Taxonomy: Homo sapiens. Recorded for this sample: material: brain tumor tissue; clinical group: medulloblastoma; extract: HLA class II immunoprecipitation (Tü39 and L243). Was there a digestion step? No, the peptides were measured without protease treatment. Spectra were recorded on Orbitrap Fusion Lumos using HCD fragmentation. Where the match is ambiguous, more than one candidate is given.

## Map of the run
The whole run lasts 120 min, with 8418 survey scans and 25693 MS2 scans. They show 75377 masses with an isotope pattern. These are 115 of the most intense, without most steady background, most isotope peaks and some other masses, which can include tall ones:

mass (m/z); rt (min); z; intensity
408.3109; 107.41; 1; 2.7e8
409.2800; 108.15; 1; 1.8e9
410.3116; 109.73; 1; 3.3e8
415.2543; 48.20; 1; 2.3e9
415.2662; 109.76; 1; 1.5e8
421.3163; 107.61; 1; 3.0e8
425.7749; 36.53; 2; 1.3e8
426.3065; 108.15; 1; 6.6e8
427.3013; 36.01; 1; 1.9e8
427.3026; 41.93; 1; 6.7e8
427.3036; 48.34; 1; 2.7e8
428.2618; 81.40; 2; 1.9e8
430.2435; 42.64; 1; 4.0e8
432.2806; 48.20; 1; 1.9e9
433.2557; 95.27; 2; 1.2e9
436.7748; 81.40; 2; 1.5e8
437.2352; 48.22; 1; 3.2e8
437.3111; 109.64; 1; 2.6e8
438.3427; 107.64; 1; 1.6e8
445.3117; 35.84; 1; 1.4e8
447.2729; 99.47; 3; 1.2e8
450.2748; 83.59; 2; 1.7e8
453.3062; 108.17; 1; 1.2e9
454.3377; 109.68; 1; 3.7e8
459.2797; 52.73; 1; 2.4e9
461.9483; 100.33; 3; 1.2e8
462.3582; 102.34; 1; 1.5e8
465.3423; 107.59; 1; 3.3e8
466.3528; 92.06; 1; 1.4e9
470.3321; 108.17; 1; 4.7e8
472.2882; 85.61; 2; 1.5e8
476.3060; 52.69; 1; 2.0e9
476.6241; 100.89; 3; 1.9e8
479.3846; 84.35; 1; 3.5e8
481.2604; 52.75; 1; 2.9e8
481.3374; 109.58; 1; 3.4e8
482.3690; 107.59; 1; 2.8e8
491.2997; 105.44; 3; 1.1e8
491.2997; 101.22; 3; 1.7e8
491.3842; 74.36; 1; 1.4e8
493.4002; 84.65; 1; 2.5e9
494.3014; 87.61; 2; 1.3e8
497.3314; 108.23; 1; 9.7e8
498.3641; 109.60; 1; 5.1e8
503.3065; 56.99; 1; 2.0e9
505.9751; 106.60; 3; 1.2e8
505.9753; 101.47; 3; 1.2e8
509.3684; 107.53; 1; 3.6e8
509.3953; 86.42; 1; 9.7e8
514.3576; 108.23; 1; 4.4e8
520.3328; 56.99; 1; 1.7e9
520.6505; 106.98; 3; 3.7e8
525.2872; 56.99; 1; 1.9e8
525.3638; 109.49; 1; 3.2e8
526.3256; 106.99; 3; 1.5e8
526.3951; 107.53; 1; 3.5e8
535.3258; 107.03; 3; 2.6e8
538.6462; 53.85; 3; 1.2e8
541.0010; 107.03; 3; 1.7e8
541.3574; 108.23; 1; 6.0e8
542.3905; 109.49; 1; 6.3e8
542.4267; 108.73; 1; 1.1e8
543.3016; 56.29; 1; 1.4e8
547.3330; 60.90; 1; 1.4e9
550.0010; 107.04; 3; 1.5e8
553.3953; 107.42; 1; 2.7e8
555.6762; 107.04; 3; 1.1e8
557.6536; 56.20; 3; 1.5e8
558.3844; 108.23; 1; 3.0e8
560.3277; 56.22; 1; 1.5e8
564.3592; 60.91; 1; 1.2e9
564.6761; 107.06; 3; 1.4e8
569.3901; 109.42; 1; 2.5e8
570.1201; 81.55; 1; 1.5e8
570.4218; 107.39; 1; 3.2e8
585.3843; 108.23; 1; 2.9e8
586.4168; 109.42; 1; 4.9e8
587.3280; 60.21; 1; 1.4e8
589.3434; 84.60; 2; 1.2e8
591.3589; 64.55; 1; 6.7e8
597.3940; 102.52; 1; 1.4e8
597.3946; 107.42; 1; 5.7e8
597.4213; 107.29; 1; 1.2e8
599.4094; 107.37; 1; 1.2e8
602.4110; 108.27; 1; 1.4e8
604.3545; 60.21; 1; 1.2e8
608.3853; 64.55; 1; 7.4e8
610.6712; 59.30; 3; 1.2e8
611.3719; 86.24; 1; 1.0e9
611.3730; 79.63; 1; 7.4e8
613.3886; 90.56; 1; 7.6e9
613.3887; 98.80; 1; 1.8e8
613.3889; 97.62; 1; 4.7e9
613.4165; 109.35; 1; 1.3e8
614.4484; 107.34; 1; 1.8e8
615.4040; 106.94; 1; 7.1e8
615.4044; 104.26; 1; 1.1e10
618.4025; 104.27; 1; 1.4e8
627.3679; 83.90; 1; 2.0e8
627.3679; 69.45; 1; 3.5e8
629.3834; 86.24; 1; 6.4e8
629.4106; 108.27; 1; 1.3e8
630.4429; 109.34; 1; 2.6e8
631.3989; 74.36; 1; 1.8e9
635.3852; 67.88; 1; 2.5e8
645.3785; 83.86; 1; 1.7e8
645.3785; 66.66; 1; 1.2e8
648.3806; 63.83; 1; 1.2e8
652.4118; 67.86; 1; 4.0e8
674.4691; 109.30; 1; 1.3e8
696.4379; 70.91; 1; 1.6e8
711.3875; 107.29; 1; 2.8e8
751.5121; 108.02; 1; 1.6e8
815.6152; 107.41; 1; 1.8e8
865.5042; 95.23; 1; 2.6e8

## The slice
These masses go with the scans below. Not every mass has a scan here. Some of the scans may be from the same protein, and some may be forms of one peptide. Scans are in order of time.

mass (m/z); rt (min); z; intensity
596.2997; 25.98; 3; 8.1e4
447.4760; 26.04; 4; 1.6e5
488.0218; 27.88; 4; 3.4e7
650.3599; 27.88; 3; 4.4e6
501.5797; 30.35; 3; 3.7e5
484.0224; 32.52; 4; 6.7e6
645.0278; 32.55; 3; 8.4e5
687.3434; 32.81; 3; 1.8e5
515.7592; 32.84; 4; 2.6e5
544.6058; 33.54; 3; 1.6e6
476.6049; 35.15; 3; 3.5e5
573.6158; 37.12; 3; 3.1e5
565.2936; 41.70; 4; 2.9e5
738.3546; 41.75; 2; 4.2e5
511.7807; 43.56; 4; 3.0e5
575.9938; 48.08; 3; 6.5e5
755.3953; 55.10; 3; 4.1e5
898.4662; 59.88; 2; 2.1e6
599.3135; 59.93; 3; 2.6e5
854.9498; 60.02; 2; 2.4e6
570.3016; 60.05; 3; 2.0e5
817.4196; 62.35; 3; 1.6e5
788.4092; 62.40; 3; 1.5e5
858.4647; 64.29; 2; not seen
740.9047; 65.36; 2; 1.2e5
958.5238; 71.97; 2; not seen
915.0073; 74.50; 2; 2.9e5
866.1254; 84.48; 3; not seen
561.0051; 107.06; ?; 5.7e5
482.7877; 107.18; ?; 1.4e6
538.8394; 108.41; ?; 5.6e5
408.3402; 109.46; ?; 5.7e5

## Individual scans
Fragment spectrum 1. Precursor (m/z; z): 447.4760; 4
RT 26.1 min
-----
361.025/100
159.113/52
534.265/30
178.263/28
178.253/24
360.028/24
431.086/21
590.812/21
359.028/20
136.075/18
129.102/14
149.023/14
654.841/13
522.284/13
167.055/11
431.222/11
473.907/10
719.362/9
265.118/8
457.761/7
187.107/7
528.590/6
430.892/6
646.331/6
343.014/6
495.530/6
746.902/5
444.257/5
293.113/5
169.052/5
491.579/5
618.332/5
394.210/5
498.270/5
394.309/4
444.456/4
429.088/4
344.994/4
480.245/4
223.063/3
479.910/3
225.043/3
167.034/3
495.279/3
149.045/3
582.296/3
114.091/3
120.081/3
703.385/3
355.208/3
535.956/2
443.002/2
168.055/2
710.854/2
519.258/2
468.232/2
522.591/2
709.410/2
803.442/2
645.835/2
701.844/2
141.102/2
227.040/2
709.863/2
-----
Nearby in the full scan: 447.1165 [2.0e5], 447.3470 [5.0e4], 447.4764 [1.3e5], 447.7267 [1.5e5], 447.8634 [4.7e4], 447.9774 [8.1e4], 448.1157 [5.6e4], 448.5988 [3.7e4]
Identified fragments: 457.761 y8++, 522.284 y9++ +E, 590.812 y10++ +H, 394.210 y10+++, 654.841 y11++ +Q, 719.362 y12++ +E, 479.910 y12+++, 534.265 y13+++ +Y, 187.107 b2 +SV, 709.410 y6-NH3, 355.208 y6-NH3++, 582.296 y10-NH3++, 645.835 y11-H2O++, 646.331 y11-NH3++, 710.854 y12-NH3++, 159.113 a2, 136.075 immonium Y, 480.245 y12+++ 13C
First choice: SVYEQHESTPLRGRQ
Match confidence: probable, 90%

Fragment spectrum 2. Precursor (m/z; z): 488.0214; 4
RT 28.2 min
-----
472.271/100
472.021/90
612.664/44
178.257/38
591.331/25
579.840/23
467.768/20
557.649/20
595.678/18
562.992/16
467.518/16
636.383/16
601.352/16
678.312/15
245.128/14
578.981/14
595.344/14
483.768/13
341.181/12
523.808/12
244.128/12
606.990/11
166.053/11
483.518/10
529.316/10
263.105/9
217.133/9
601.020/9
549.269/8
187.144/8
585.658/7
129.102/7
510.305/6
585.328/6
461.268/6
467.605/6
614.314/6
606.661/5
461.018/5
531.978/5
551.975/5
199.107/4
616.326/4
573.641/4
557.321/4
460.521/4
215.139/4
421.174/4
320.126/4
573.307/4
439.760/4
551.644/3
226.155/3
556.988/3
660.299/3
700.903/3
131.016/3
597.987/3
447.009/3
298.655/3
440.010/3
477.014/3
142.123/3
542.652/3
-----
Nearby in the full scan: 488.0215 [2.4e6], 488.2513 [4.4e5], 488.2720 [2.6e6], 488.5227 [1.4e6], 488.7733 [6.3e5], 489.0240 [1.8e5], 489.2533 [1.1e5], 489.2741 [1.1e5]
Identified fragments: 166.053 y1 +M(+15.99), 263.105 y2 +P, 320.126 y3 +G, 421.174 y4 +T, 549.269 y5 +K, 678.312 y6 +E, 578.981 y15+++, 612.664 y16+++ +T, 215.139 b2 +LT, 523.808 b9++, 636.383 b11++ +PK, 700.903 b12++ +E, 467.605 b12+++, 510.305 b13+++ +K, 562.992 b15+++ +TG, 595.344 b16+++ +P, 199.107 y2-CH4SO, 614.314 y6-CH4SO, 660.299 y6-H2O, 187.144 a2, 472.021 precursor-CH4SO++++, 483.518 precursor-H2O++++, 483.768 precursor-NH3++++, 472.271 precursor-CH4SO++++ 13C, 595.678 b16+++ 13C
First choice: LTGYRVRVTPKEKTGPM(+15.99)
Match confidence: secure, 99%

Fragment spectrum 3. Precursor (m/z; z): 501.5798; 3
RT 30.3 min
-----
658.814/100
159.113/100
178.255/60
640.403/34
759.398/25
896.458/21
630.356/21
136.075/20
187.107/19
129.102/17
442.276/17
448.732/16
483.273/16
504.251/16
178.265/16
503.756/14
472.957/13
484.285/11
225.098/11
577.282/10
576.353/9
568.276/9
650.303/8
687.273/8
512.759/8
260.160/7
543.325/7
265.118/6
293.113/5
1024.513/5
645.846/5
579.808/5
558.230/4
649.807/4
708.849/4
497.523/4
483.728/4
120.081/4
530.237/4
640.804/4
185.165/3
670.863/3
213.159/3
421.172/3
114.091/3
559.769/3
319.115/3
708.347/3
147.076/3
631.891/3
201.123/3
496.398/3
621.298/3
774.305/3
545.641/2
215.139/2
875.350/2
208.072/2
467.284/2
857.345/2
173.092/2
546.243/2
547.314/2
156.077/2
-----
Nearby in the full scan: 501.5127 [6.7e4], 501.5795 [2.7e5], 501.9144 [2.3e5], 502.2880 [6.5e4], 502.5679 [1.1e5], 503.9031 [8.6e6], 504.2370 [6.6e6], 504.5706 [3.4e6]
Compared with scan 1, the neutral mass is about 284.16 Da lighter. Recurring here: that scan's b2. Moved by the same mass, divided by the ion's charge: that scan's y10++ to 448.732 (y8++ here), y11++ to 512.759 (y9++ here), y12++ to 577.282 (y10++ here).
Identified fragments: 442.276 y4, 543.325 y5 +T, 630.356 y6 +S, 759.398 y7 +E, 896.458 y8 +H, 448.732 y8++, 1024.513 y9 +Q, 512.759 y9++, 577.282 y10++ +E, 658.814 y11++ +Y, 708.347 y12++ +V, 187.107 b2 +SV, 503.756 y9-H2O++, 504.251 y9-NH3++, 568.276 y10-H2O++, 649.807 y11-H2O++, 650.303 y11-NH3++, 159.113 a2, 265.118 int YE-CO, 293.113 int YE, 421.172 int YEQ, 558.230 int YEQH, 136.075 immonium Y, 708.849 y12++ 13C
First choice: SVYEQHESTPLRG
Match confidence: secure, 99%

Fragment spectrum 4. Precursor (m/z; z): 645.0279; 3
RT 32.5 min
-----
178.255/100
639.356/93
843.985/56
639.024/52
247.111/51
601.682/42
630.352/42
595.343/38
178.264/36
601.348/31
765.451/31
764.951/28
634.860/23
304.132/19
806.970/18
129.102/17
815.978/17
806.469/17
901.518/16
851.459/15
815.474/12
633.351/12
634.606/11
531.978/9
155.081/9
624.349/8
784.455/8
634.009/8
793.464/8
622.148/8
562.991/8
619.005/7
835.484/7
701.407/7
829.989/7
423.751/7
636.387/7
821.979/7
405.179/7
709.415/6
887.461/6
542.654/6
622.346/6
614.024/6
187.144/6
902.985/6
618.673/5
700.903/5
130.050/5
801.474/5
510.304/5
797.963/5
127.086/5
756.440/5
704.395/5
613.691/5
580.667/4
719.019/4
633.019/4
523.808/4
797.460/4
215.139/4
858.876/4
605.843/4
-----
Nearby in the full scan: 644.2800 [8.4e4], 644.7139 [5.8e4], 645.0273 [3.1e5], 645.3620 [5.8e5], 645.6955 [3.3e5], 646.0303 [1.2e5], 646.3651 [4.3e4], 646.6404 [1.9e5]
Against scan 2, this peptide measures about 15.99 Da lighter. The peaks in common include that scan's b2, b9++, b11++ and b12++. Moved by the same mass: that scan's y2 to 247.111, y3 to 304.132, y4 to 405.179.
Identified fragments: 247.111 y2 +PM, 304.132 y3 +G, 405.179 y4 +T, 887.461 y8, 622.346 y11++ +RVT, 215.139 b2 +LT, 423.751 b7++, 523.808 b9++ +VT, 636.387 b11++ +PK, 700.903 b12++ +E, 764.951 b13++ +K, 815.474 b14++ +T, 843.985 b15++ +G, 851.459 y15-NH3++, 756.440 b13-NH3++, 806.469 b14-H2O++, 187.144 a2, 639.024 precursor-H2O+++, 639.356 precursor-NH3+++, 127.086 int GP-CO, 155.081 int GP, 701.407 b12++ 13C, 765.451 b13++ 13C, 806.970 b14-H2O++ 13C, 815.978 b14++ 13C
First choice: LTGYRVRVTPKEKTGPM
Match confidence: secure, 99%

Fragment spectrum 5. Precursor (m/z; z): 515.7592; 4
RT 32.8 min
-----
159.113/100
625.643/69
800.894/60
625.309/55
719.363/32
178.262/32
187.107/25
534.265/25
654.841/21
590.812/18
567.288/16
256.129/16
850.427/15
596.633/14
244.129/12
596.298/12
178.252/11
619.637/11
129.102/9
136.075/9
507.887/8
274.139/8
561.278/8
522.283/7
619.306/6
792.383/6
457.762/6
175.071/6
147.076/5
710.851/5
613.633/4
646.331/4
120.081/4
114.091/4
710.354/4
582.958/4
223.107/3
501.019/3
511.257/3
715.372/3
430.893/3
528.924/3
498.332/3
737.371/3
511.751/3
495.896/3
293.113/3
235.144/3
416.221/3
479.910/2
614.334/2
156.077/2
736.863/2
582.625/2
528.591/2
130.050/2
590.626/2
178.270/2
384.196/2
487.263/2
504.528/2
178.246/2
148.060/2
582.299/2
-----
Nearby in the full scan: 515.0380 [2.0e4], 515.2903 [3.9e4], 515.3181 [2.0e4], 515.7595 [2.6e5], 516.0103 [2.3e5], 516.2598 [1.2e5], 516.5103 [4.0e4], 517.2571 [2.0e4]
Relative to scan 1, this peptide measures about 273.13 Da heavier. Shared peaks include that scan's b2, y8++, y9++, y10++, y11++, y12++, y12+++ and y13+++.
Identified fragments: 147.076 y1 +Q, 457.762 y8++, 522.283 y9++ +E, 590.812 y10++ +H, 654.841 y11++ +Q, 719.363 y12++ +E, 479.910 y12+++, 800.894 y13++ +Y, 534.265 y13+++, 850.427 y14++ +V, 567.288 y14+++, 596.298 y15+++ +S, 625.309 y16+++ +S, 187.107 b2 +SV, 274.139 b3 +S, 130.050 y1-NH3, 582.299 y10-NH3++, 646.331 y11-NH3++, 710.354 y12-H2O++, 710.851 y12-NH3++, 792.383 y13-NH3++, 256.129 b3-H2O, 159.113 a2, 511.257 precursor-H2O++++, 175.071 int SS, 293.113 int YE, 136.075 immonium Y, 596.633 y15+++ 13C, 625.643 y16+++ 13C
First choice: SVSSVYEQHESTPLRGRQ
Match confidence: secure, 99%

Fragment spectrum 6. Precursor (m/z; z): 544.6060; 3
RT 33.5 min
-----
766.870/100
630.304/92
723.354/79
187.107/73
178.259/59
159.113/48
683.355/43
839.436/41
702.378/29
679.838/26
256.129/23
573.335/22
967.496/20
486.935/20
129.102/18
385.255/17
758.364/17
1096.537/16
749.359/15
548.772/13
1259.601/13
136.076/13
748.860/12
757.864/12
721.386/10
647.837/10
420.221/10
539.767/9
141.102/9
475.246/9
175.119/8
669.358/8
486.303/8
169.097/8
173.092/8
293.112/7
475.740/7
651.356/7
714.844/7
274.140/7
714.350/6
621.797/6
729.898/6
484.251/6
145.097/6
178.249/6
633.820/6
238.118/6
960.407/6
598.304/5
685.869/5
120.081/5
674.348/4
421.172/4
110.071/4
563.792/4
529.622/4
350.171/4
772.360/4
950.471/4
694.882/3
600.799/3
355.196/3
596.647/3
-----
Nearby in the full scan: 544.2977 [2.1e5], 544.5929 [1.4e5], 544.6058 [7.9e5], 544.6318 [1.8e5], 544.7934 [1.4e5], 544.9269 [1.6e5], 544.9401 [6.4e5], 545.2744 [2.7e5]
Identified fragments: 175.119 y1 +R, 385.255 y3 +PL, 486.303 y4 +T, 573.335 y5 +S, 702.378 y6 +E, 839.436 y7 +H, 420.221 y7++, 967.496 y8 +Q, 484.251 y8++, 1096.537 y9 +E, 548.772 y9++, 1259.601 y10 +Y, 630.304 y10++, 679.838 y11++ +V, 723.354 y12++ +S, 766.870 y13++ +S, 187.107 b2 +VS, 274.140 b3 +S, 950.471 y8-NH3, 475.246 y8-H2O++, 475.740 y8-NH3++, 539.767 y9-H2O++, 621.797 y10-NH3++, 714.350 y12-H2O++, 714.844 y12-NH3++, 757.864 y13-H2O++, 169.097 b2-H2O, 256.129 b3-H2O, 355.196 b4-H2O, 159.113 a2, 293.112 int YE, 350.171 int SVY, 421.172 int YEQ, 110.071 immonium H, 136.076 immonium Y, 758.364 y13-H2O++ 13C
First choice: VSSVYEQHESTPLR
Match confidence: secure, 99%

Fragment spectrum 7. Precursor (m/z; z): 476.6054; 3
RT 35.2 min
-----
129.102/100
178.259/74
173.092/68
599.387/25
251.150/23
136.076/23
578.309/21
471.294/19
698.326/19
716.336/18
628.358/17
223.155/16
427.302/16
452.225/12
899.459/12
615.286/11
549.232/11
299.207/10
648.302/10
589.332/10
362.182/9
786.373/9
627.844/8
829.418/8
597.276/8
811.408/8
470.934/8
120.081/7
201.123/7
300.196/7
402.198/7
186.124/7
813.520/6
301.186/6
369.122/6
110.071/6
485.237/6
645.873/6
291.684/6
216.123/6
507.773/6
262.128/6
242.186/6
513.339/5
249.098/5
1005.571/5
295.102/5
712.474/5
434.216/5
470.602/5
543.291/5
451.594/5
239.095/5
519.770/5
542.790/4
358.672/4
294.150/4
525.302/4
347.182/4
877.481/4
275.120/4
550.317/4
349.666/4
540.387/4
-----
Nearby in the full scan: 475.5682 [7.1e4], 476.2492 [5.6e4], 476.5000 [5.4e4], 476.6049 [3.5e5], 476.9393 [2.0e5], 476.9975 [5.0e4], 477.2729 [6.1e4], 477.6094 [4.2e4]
Identified fragments: 173.092 y2 +PG, 301.186 y3 +K, 471.294 y5 +GL, 599.387 y6 +K, 300.196 y6++, 712.474 y7 +I, 813.520 y8 +T, 589.332 y11++ +NSY, 645.873 y12++ +L, 251.150 b2 +HL, 452.225 b4 +NS, 615.286 b5 +Y, 716.336 b6 +T, 358.672 b6++, 829.418 b7 +I, 507.773 b9++ +KG, 628.358 b11++ +LK, 291.684 y6-NH3++, 347.182 b3-H2O, 434.216 b4-H2O, 597.276 b5-H2O, 698.326 b6-H2O, 349.666 b6-H2O++, 811.408 b7-H2O, 223.155 a2, 470.602 precursor-H2O+++, 470.934 precursor-NH3+++, 242.186 int IK, 299.207 int IKG, 427.302 int KGLK, 110.071 immonium H, 136.076 immonium Y
First choice: HLNSYTIKGLKPG
Match confidence: secure, 99%
Probably mixed in: KGSEM(+15.99)VVAGKLQDRGPDV, charge 4, m/z 476.25; its peaks: 186.124 b2, 402.198 b4, 543.291 y5, 549.232 b5, 648.302 b6, 786.373 y7, 899.459 y8

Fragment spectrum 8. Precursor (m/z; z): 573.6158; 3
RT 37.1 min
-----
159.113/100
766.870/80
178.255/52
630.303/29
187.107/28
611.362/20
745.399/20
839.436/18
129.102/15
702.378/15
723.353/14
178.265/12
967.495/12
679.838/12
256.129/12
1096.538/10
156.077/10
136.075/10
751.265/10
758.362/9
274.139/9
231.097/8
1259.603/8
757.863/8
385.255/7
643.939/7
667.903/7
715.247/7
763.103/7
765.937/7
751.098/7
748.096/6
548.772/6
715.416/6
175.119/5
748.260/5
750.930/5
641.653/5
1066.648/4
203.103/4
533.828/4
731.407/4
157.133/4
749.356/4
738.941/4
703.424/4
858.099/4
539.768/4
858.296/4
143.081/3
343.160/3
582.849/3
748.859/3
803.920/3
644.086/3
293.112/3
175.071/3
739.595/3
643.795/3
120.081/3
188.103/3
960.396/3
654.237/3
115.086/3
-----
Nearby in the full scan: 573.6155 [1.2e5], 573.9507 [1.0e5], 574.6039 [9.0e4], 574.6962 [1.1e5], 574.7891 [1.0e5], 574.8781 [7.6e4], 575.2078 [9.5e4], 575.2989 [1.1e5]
Against scan 6, this peptide measures about 87.03 Da heavier. Recurring here: scan 6's y8, y9, y9++, y10, y10++, y11++, y12++ and y13++. Moved by the same mass: scan 6's b2 to 274.139 (b3 here).
Identified fragments: 175.119 y1 +R, 385.255 y3 +PL, 702.378 y6 +EST, 839.436 y7 +H, 967.495 y8 +Q, 1096.538 y9 +E, 548.772 y9++, 1259.603 y10 +Y, 630.303 y10++, 679.838 y11++ +V, 723.353 y12++ +S, 766.870 y13++ +S, 187.107 b2 +SV, 274.139 b3 +S, 539.768 y9-H2O++, 757.863 y13-H2O++, 758.362 y13-NH3++, 256.129 b3-H2O, 343.160 b4-H2O, 159.113 a2, 175.071 int SS, 293.112 int YE, 136.075 immonium Y
First choice: SVSSVYEQHESTPLR
Match confidence: secure, 99%

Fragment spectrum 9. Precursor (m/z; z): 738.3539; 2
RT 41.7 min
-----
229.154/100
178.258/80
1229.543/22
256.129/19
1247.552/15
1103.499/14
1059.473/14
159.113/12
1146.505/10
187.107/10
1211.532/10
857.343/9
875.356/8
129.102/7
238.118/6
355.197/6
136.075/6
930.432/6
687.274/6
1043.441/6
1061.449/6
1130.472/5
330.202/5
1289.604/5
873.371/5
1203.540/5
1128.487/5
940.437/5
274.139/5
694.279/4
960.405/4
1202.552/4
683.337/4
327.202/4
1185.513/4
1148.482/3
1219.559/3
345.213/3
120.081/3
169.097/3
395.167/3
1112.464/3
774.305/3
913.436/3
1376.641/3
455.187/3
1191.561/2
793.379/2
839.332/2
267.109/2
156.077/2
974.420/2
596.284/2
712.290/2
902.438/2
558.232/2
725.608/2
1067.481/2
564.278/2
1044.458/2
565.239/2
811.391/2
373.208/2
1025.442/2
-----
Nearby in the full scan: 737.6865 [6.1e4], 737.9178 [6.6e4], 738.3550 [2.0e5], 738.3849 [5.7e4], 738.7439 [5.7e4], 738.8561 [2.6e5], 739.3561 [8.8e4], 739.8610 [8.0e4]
Compared with scan 6, the neutral mass is about 156.10 Da lighter. Shared peaks include scan 6's b2 and b3. Moved by the same mass: scan 6's y3 to 229.154 (y2 here), y4 to 330.202 (y3 here), y7 to 683.337 (y6 here), y8 to 811.391 (y7 here), y9 to 940.437 (y8 here).
Identified fragments: 229.154 y2 +PL, 330.202 y3 +T, 683.337 y6 +HES, 811.391 y7 +Q, 940.437 y8 +E, 1103.499 y9 +Y, 1289.604 y11 +SV, 1376.641 y12 +S, 187.107 b2 +VS, 274.139 b3 +S, 373.208 b4 +V, 793.379 b7 +YEQ, 930.432 b8 +H, 1059.473 b9 +E, 1146.505 b10 +S, 1247.552 b11 +T, 169.097 b2-H2O, 256.129 b3-H2O, 355.197 b4-H2O, 1128.487 b10-H2O, 565.239 b10-NH3++, 1229.543 b11-H2O, 159.113 a2, 345.213 a4, 902.438 a8, 1219.559 a11, 267.109 int HE, 395.167 int EQH, 455.187 int HEST, 558.232 int YEQH, 136.075 immonium Y
First choice: VSSVYEQHESTPL
Match confidence: secure, 99%

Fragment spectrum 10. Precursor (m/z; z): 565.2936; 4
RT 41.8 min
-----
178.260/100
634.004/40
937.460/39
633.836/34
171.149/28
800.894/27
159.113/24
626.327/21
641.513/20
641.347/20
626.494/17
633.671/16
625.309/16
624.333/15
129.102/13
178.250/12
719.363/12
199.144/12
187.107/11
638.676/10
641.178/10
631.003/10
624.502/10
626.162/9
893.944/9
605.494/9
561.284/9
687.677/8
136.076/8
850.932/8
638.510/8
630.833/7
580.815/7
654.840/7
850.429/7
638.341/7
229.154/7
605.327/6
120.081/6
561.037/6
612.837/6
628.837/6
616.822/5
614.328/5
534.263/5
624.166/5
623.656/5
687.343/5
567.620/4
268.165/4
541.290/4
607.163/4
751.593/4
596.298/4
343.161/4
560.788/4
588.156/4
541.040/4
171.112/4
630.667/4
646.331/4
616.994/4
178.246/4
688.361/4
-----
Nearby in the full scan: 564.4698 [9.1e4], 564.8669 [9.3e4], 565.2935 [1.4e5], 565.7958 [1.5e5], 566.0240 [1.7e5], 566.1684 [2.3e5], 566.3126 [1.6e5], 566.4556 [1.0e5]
Compared with scan 5, this peptide measures about 198.14 Da heavier. Recurring here: that scan's y11++, y12++, y13++, y13+++, y14++, y15+++ and y16+++.
Identified fragments: 654.840 y11++, 719.363 y12++ +E, 800.894 y13++ +Y, 534.263 y13+++, 850.429 y14++ +V, 893.944 y15++ +S, 596.298 y15+++, 937.460 y16++ +S, 625.309 y16+++, 687.343 y18+++ +SV, 199.144 b2 +VV, 646.331 y11-NH3++, 268.165 b3-H2O, 171.149 a2, 560.788 precursor-H2O++++, 561.037 precursor-NH3++++, 136.076 immonium Y, 561.284 precursor-NH3++++ 13C, 687.677 y18+++ 13C, 850.932 y14++ 13C
First choice: VVSVSSVYEQHESTPLRGRQ
Match confidence: probable, 90%

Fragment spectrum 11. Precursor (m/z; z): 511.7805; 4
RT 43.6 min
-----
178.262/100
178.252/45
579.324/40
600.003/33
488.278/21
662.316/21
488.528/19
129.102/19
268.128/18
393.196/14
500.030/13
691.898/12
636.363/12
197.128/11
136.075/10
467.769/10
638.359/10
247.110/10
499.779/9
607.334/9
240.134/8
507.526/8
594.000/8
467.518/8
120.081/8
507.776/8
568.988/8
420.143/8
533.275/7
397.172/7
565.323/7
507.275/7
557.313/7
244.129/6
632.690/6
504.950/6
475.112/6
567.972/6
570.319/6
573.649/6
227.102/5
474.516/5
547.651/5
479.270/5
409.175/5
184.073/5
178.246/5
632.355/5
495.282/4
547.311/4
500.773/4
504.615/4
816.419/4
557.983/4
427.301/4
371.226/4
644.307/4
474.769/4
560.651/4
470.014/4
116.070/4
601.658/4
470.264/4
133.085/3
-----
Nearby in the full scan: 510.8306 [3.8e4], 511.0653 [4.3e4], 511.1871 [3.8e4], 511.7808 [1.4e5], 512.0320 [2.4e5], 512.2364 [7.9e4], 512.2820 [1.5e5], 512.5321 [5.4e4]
Compared with scan 4, the neutral mass is about 111.03 Da heavier. The peaks in common include that scan's y2. Moved by the same mass, divided by the ion's charge: that scan's b7++ to 479.270 (b8++ here), b9++ to 579.324 (b10++ here), b11++ to 691.898 (b12++ here).
Identified fragments: 247.110 y2 +PM, 533.275 y5 +KTG, 662.316 y6 +E, 573.649 y15+++, 607.334 y16+++ +T, 479.270 b8++, 579.324 b10++ +VT, 691.898 b12++ +PK, 504.615 b13+++ +E, 547.311 b14+++ +K, 600.003 b16+++ +TG, 632.355 b17+++ +P, 644.307 y6-H2O, 470.264 b8-H2O++, 570.319 b10-H2O++, 197.128 a2, 507.275 precursor-H2O++++, 507.526 precursor-NH3++++, 136.075 immonium Y, 504.950 b13+++ 13C, 507.776 precursor-NH3++++ 13C, 547.651 b14+++ 13C, 632.690 b17+++ 13C
First choice: (-17.03)-QLTGYRVRVTPKEKTGPM
Match confidence: secure, 99%

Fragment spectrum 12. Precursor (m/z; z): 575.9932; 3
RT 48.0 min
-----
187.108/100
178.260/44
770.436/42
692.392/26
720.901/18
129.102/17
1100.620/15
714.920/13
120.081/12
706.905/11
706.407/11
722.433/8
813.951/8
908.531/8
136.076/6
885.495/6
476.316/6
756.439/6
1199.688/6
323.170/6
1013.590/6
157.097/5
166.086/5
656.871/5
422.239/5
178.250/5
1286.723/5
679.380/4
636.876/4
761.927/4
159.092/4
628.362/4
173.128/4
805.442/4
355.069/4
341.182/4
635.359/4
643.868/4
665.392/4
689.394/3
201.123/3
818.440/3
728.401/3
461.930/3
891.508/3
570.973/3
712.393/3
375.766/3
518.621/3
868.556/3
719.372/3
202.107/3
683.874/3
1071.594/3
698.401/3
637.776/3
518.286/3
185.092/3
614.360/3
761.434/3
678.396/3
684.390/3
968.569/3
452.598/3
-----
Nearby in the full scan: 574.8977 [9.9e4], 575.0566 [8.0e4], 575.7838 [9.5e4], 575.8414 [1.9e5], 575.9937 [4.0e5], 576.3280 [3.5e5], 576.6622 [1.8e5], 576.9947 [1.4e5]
Identified fragments: 187.108 y2 +PA, 908.531 y8, 1071.594 y9 +Y, 1199.688 y10 +K, 1286.723 y11 +S, 643.868 y11++, 813.951 y15++, 157.097 b2 +VG, 341.182 b4 +PS, 818.440 b8, 706.407 b13++, 770.436 b14++ +Q, 891.508 y8-NH3, 684.390 y12-H2O++, 728.401 y13-NH3++, 805.442 y15-NH3++, 323.170 b4-H2O, 422.239 b5-H2O, 761.434 b14-H2O++, 761.927 b14-NH3++, 129.102 a2, 185.092 int PS, 722.433 int PLRNLQ, 136.076 immonium Y, 706.905 b13++ 13C
First choice: VGPSVSKYPLRNLQPA
Match confidence: secure, 99%

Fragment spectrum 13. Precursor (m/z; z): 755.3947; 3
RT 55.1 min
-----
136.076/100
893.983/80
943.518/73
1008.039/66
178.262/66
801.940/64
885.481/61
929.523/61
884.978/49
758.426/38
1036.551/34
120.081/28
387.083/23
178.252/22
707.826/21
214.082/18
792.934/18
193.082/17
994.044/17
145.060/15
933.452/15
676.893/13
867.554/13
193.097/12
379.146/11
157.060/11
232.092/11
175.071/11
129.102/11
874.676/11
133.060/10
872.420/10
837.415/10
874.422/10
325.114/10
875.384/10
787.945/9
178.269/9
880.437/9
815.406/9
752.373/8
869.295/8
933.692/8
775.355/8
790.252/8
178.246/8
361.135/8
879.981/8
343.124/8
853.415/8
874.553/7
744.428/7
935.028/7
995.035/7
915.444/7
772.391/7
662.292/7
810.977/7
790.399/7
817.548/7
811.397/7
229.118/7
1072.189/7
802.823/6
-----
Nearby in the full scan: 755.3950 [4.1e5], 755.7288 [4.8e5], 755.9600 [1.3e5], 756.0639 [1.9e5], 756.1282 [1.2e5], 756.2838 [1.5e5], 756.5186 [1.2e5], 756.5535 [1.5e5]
Identified fragments: 193.082 y2 +SS, 379.146 y4 +EG, 662.292 y7 +PSV, 676.893 b12++, 758.426 b13++ +Y, 801.940 b14++ +S, 893.983 b16++ +PS, 943.518 b17++ +V, 1008.039 b18++ +E, 1036.551 b19++ +G, 175.071 y2-H2O, 232.092 y3-H2O, 361.135 y4-H2O, 792.934 b14-H2O++, 884.978 b16-H2O++, 145.060 int GS, 229.118 int VE, 136.076 immonium Y, 885.481 b16-H2O++ 13C
First choice: RPQAPITGYRIVYSPSVEGSS
Match confidence: probable, 90%

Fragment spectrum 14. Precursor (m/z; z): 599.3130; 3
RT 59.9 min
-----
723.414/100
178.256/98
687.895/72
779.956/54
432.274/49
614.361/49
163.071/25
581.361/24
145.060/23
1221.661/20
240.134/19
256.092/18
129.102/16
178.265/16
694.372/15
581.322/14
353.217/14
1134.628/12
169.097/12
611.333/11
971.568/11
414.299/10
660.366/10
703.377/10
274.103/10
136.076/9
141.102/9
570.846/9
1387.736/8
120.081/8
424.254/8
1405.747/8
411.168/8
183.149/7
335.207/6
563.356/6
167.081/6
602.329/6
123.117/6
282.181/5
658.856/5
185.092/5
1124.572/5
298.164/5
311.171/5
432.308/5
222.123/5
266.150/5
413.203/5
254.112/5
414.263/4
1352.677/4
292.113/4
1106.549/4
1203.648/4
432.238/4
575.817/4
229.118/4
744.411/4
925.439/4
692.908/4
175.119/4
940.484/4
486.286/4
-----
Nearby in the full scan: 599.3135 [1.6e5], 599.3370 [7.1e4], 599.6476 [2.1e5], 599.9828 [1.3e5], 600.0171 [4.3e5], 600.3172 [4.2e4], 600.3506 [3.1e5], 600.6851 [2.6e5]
Identified fragments: 163.071 y2 +GS, 292.113 y3 +E, 169.097 b2 +AP, 282.181 b3 +I, 971.568 b9, 486.286 b9++, 1134.628 b10 +Y, 1221.661 b11 +S, 611.333 b11++, 1405.747 b13 +PS, 703.377 b13++, 145.060 y2-H2O, 274.103 y3-H2O, 1203.648 b11-H2O, 602.329 b11-H2O++, 1387.736 b13-H2O, 694.372 b13-H2O++, 141.102 a2, 413.203 int PSVE, 136.076 immonium Y
First choice: APITGYRIVYSPSVEGS
Match confidence: secure, 99%

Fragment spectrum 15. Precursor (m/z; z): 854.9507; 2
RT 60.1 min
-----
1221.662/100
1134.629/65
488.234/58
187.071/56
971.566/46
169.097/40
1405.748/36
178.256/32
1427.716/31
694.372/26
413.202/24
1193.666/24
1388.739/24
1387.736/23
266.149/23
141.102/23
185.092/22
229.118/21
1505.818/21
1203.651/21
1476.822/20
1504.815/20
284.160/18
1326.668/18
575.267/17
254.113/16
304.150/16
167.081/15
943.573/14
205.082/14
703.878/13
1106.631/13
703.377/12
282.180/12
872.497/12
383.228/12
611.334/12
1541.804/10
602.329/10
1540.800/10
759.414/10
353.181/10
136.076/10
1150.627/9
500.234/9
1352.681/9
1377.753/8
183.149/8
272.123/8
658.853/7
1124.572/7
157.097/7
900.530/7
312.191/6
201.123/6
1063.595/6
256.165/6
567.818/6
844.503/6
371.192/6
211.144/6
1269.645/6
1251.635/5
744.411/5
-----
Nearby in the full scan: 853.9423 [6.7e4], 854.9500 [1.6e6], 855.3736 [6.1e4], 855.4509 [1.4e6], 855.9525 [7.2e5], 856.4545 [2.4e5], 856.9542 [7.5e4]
Relative to scan 14, the neutral mass is about 87.03 Da lighter. Recurring here: that scan's b2, b3, b9, b10, b11, b11++, b13 and b13++. Moved by the same mass: that scan's y3 to 205.082 (y2 here).
Identified fragments: 205.082 y2 +EG, 304.150 y3 +V, 488.234 y5 +PS, 575.267 y6 +S, 1269.645 y11, 1326.668 y12 +G, 1427.716 y13 +T, 1540.800 y14 +I, 169.097 b2 +AP, 282.180 b3 +I, 383.228 b4 +T, 759.414 b7 +GYR, 872.497 b8 +I, 971.566 b9 +V, 1134.629 b10 +Y, 567.818 b10++, 1221.662 b11 +S, 611.334 b11++, 1405.748 b13 +PS, 703.377 b13++, 1504.815 b14 +V, 187.071 y2-H2O, 1251.635 y11-H2O, 1203.651 b11-H2O, 602.329 b11-H2O++, 1387.736 b13-H2O, 694.372 b13-H2O++, 141.102 a2, 844.503 a8, 943.573 a9, 1106.631 a10, 1193.666 a11, 1377.753 a13, 1476.822 a14, 157.097 int SP-CO, 167.081 int SP-H2O, 183.149 int PI-CO, 185.092 int SP, 201.123 int VE-CO, 211.144 int PI, 229.118 int VE, 254.113 int SPS-H2O, 266.149 int PSV-H2O, 272.123 int SPS, 284.160 int PSV, 312.191 int PIT, 371.192 int SPSV, 413.202 int PSVE, 136.076 immonium Y, 703.878 b13++ 13C, 1388.739 b13-H2O 13C, 1505.818 b14 13C, 1541.804 y14 13C
First choice: APITGYRIVYSPSVEG
Match confidence: secure, 99%

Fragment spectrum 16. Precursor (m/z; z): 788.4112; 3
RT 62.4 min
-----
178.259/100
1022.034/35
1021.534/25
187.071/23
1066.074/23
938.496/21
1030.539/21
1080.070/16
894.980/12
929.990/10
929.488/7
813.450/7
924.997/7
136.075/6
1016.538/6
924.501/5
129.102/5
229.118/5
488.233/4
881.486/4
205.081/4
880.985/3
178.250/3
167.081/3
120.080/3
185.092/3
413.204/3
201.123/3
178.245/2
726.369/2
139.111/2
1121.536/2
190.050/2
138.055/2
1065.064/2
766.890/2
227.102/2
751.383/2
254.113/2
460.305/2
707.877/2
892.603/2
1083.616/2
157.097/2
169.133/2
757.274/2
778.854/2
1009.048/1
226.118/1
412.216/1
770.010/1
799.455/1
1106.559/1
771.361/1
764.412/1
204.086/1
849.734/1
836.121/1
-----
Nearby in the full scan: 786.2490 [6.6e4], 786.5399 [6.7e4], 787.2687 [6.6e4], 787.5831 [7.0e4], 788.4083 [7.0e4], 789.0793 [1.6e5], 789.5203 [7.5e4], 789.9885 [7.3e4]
Against scan 15, the neutral mass is about 654.32 Da heavier. Shared peaks include that scan's y2 and y5. Moved by the same mass, divided by the ion's charge: that scan's b10++ to 894.980 (b15++ here), b11++ to 938.496 (b16++ here), b13++ to 1030.539 (b18++ here).
Identified fragments: 205.081 y2 +EG, 488.233 y5 +PSV, 726.369 b6, 412.216 b7++ +P, 813.450 b14++, 894.980 b15++ +Y, 938.496 b16++ +S, 1030.539 b18++ +PS, 1080.070 b19++ +V, 187.071 y2-H2O, 929.488 b16-H2O++, 929.990 b16-NH3++, 1021.534 b18-H2O++, 1022.034 b18-NH3++, 157.097 int SP-CO, 167.081 int SP-H2O, 185.092 int SP, 201.123 int VE-CO, 226.118 int PQ, 229.118 int VE, 413.204 int PSVE, 136.075 immonium Y
First choice: WSRPQAPITGYRIVYSPSVEG
Match confidence: probable, 90%

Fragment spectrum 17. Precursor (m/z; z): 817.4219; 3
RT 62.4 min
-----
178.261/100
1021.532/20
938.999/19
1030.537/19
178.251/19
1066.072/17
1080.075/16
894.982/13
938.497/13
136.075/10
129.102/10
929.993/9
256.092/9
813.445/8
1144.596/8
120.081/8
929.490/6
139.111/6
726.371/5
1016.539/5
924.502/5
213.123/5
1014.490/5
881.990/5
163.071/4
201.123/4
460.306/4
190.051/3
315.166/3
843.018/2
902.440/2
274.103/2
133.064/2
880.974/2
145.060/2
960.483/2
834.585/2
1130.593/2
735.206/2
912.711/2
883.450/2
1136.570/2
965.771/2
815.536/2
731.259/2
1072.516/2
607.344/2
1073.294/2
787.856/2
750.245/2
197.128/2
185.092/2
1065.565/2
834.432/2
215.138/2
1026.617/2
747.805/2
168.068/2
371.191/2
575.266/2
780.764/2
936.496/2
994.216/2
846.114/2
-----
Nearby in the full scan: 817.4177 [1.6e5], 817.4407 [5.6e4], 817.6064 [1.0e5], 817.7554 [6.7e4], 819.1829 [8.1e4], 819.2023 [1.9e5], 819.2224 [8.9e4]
Relative to scan 16, this peptide measures about 87.03 Da heavier. The peaks in common include that scan's b6, b14++, b15++, b16++, b18++ and b19++. Moved by the same mass: that scan's y5 to 575.266 (y6 here).
Identified fragments: 163.071 y2 +GS, 575.266 y6, 726.371 b6, 936.496 b8 +PI, 813.445 b14++, 894.982 b15++ +Y, 938.497 b16++ +S, 1030.537 b18++ +PS, 1080.075 b19++ +V, 1144.596 b20++ +E, 145.060 y2-H2O, 274.103 y3-H2O, 929.490 b16-H2O++, 929.993 b16-NH3++, 1021.532 b18-H2O++, 371.191 int SPSV, 136.075 immonium Y, 938.999 b16++ 13C
First choice: WSRPQAPITGYRIVYSPSVEGS
Match confidence: probable, 90%

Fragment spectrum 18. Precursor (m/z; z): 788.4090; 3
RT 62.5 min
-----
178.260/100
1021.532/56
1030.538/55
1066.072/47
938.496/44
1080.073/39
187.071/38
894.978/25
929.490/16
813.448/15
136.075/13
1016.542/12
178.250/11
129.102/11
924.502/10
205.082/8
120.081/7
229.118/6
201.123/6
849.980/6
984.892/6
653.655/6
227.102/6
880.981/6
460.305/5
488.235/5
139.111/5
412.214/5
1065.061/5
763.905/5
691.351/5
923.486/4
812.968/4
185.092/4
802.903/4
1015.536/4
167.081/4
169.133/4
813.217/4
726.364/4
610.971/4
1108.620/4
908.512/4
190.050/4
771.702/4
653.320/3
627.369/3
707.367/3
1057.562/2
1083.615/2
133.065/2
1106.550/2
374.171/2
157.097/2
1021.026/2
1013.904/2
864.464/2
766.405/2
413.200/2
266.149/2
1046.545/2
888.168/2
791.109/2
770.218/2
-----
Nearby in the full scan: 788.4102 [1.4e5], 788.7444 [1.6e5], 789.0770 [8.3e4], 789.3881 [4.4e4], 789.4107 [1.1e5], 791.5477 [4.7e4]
The same precursor as scan 16 and at about the same time. Recurring here: scan 16's b7++, b14++, b15++, b16++, b18++, b19++, y2 and y5.
Identified fragments: 205.082 y2 +EG, 488.235 y5 +PSV, 726.364 b6, 412.214 b7++ +P, 707.367 b12++, 813.448 b14++ +IV, 894.978 b15++ +Y, 938.496 b16++ +S, 1030.538 b18++ +PS, 1080.073 b19++ +V, 187.071 y2-H2O, 929.490 b16-H2O++, 1021.532 b18-H2O++, 157.097 int SP-CO, 167.081 int SP-H2O, 185.092 int SP, 201.123 int VE-CO, 229.118 int VE, 413.200 int PSVE, 136.075 immonium Y
First choice: WSRPQAPITGYRIVYSPSVEG
Match confidence: probable, 90%

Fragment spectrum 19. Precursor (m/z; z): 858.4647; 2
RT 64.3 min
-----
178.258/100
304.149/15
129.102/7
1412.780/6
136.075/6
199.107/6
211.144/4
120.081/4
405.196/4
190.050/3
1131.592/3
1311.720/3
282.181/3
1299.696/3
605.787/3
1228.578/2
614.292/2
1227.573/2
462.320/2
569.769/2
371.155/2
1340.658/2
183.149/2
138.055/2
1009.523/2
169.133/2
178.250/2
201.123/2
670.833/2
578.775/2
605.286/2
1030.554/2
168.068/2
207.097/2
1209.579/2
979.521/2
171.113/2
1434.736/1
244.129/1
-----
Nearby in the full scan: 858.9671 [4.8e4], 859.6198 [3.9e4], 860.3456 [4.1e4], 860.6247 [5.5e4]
Identified fragments: 207.097 y2 +TS, 304.149 y3 +P, 405.196 y4 +T, 1434.736 y13, 211.144 b2 +IP, 282.181 b3 +A, 1311.720 b12, 1412.780 b13 +T, 183.149 a2, 120.081 immonium F
First choice: IPAPTDLKFTQVTPTS
Match confidence: probable, 90%

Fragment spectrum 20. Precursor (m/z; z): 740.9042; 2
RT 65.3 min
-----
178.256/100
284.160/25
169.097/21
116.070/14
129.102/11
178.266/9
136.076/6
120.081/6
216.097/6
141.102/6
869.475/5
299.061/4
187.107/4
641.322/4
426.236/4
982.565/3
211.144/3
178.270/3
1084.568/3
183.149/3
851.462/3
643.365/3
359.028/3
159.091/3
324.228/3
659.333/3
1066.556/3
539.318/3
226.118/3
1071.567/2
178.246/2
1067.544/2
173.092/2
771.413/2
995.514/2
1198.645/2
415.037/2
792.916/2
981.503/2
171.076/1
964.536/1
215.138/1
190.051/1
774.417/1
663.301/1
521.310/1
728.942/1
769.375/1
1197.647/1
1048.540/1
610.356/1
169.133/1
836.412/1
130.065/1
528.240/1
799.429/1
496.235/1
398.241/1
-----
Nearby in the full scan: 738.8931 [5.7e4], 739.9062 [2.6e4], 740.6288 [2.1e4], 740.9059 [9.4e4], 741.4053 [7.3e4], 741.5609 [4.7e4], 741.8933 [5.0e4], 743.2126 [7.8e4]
Identified fragments: 116.070 y1 +P, 187.107 y2 +A, 284.160 y3 +P, 216.097 b2 +SQ, 426.236 b4 +PL, 539.318 b5 +I, 1084.568 b11, 1197.647 b12 +I, 169.097 y2-H2O, 521.310 b5-H2O, 995.514 b10-H2O, 1066.556 b11-H2O, 1067.544 b11-NH3, 398.241 a4, 324.228 int PLI, 610.356 int PLIGTQ
First choice: SQPLIGTQSTAIPAP
Match confidence: secure, 99%

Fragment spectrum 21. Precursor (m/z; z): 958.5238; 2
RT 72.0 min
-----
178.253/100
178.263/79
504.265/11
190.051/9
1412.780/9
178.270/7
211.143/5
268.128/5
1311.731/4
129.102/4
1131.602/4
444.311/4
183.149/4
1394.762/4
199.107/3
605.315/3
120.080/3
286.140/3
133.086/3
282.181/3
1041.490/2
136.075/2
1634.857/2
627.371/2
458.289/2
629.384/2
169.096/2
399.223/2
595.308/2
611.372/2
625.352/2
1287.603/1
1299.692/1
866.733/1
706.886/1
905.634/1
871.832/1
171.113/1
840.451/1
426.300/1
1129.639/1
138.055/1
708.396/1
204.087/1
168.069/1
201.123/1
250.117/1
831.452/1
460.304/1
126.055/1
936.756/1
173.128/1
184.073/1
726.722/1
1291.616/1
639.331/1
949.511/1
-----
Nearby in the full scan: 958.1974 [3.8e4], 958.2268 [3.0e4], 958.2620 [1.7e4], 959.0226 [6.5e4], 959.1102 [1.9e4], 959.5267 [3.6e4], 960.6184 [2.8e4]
Compared with scan 19, the neutral mass is about 200.12 Da heavier. Shared peaks include that scan's b2, b3, b12 and b13. Shifted by that mass: that scan's y3 to 504.265 (y5 here), y4 to 605.315 (y6 here), y13 to 1634.857 (y15 here).
Identified fragments: 504.265 y5, 605.315 y6 +T, 1634.857 y15, 211.143 b2 +IP, 282.181 b3 +A, 595.308 b6 +PTD, 708.396 b7 +L, 1311.731 b12, 1412.780 b13 +T, 706.886 b13++, 201.123 y2-H2O, 1394.762 b13-H2O, 840.451 b16-H2O++, 183.149 a2, 949.511 precursor-H2O++, 120.080 immonium F
First choice: IPAPTDLKFTQVTPTSLS
Match confidence: probable, 90%

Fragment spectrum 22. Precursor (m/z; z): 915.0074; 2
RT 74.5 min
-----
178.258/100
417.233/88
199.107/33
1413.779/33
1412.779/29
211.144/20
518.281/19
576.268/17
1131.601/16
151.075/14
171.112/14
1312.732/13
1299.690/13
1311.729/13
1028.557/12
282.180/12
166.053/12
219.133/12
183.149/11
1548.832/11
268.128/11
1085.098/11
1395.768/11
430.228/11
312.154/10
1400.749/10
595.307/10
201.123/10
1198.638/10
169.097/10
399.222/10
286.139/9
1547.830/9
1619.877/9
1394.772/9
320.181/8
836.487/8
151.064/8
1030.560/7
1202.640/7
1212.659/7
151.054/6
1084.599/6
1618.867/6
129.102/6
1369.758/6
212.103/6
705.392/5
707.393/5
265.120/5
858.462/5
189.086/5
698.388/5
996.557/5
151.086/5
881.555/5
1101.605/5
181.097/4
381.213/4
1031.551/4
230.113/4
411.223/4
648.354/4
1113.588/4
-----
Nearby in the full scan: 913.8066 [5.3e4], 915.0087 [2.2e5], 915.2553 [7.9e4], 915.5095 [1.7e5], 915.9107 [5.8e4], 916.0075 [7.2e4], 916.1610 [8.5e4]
Relative to scan 21, this peptide measures about 87.03 Da lighter. Recurring here: scan 21's b2, b3, b6, b12 and b13. Moved by the same mass: that scan's y5 to 417.233 (y4 here), y6 to 518.281 (y5 here), y15 to 1547.830 (y14 here).
Identified fragments: 219.133 y2 +SL, 320.181 y3 +T, 417.233 y4 +P, 518.281 y5 +T, 1547.830 y14, 1618.867 y15 +A, 858.462 y16++ +P, 211.144 b2 +IP, 282.180 b3 +A, 595.307 b6 +PTD, 836.487 b8 +LK, 1084.599 b10 +FT, 1212.659 b11 +Q, 1311.729 b12 +V, 1412.779 b13 +T, 201.123 y2-H2O, 399.222 y4-H2O, 1394.772 b13-H2O, 183.149 a2, 268.128 int PTS-H2O, 286.139 int PTS, 430.228 int TQVT, 1312.732 b12 13C, 1395.768 b13-H2O 13C, 1413.779 b13 13C, 1548.832 y14 13C, 1619.877 y15 13C
First choice: IPAPTDLKFTQVTPTSL
Match confidence: secure, 99%

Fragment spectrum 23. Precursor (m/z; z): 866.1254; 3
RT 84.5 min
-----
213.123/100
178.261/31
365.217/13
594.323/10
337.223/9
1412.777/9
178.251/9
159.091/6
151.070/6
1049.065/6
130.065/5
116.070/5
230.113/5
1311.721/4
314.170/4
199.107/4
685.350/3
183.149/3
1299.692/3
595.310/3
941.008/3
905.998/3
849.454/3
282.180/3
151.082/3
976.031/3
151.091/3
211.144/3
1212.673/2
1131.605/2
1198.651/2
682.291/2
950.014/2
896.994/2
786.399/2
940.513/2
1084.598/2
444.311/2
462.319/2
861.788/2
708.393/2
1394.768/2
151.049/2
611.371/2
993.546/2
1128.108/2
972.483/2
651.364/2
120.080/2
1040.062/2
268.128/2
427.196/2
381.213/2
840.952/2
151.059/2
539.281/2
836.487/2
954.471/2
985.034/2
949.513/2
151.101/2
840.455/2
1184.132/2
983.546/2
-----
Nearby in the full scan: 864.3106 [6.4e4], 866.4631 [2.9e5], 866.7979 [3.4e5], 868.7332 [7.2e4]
Relative to scan 21, this peptide measures about 680.32 Da heavier. Shared peaks include that scan's b2, b3, b6, b7, b12 and b13.
Identified fragments: 116.070 y1 +P, 213.123 y2 +P, 314.170 y3 +T, 211.144 b2 +IP, 282.180 b3 +A, 595.310 b6 +PTD, 708.393 b7 +L, 836.487 b8 +K, 983.546 b9 +F, 1084.598 b10 +T, 1311.721 b12 +QV, 1412.777 b13 +T, 849.454 b16++ +PTS, 905.998 b17++ +L, 949.513 b18++ +S, 985.034 b19++ +A, 1049.065 b20++ +Q, 1394.768 b13-H2O, 840.455 b16-H2O++, 840.952 b16-NH3++, 896.994 b17-H2O++, 940.513 b18-H2O++, 941.008 b18-NH3++, 976.031 b19-H2O++, 1040.062 b20-H2O++, 183.149 a2, 199.107 int PT, 230.113 int TQ, 120.080 immonium F, 159.091 immonium W, 950.014 b18++ 13C
First choice: IPAPTDLKFTQVTPTSLSAQWTPP
Match confidence: secure, 98%

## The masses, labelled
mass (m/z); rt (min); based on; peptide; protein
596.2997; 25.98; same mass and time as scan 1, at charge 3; SVYEQHESTPLRGRQ; FN1
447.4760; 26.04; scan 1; SVYEQHESTPLRGRQ; FN1
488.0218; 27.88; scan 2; LTGYRVRVTPKEKTGPM(+15.99); FN1
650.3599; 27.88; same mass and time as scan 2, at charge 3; LTGYRVRVTPKEKTGPM(+15.99); FN1
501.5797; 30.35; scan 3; SVYEQHESTPLRG; FN1
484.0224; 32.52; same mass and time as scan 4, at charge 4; LTGYRVRVTPKEKTGPM; FN1
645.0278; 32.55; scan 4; LTGYRVRVTPKEKTGPM; FN1
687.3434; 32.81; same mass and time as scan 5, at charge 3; SVSSVYEQHESTPLRGRQ; FN1
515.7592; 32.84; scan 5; SVSSVYEQHESTPLRGRQ; FN1
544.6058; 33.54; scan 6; VSSVYEQHESTPLR; FN1
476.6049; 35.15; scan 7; HLNSYTIKGLKPG; FN1
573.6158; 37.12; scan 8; SVSSVYEQHESTPLR; FN1
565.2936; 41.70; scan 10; VVSVSSVYEQHESTPLRGRQ; FN1
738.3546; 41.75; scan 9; VSSVYEQHESTPL; FN1
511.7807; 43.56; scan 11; (-17.03)-QLTGYRVRVTPKEKTGPM; FN1
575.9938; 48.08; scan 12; VGPSVSKYPLRNLQPA; FN1
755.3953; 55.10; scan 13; RPQAPITGYRIVYSPSVEGSS; FN1
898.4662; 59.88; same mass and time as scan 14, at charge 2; APITGYRIVYSPSVEGS; FN1
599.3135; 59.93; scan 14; APITGYRIVYSPSVEGS; FN1
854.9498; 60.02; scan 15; APITGYRIVYSPSVEG; FN1
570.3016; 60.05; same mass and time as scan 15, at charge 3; APITGYRIVYSPSVEG; FN1
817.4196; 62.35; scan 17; WSRPQAPITGYRIVYSPSVEGS; FN1
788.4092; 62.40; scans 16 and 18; WSRPQAPITGYRIVYSPSVEG; FN1
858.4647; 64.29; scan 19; IPAPTDLKFTQVTPTS; FN1
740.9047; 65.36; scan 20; SQPLIGTQSTAIPAP; FN1
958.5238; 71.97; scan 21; IPAPTDLKFTQVTPTSLS; FN1
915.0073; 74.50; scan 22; IPAPTDLKFTQVTPTSL; FN1
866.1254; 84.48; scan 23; IPAPTDLKFTQVTPTSLSAQWTPP; FN1
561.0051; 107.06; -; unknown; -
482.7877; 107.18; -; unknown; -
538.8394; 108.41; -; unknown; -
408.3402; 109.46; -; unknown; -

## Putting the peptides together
- Scans 1, 2, 3, 4, 5, 6, 7, 8, 9, 10, 11, 12, 13, 14, 15, 16, 17, 18, 19, 20, 21, 22 and 23: 21 peptides of Fibronectin (FN1, P02751). These scans cover residues 662-674, 831-853, 1044-1059, 1426-1445, 1802-1836 and 1839-1856 of its 2477 residues.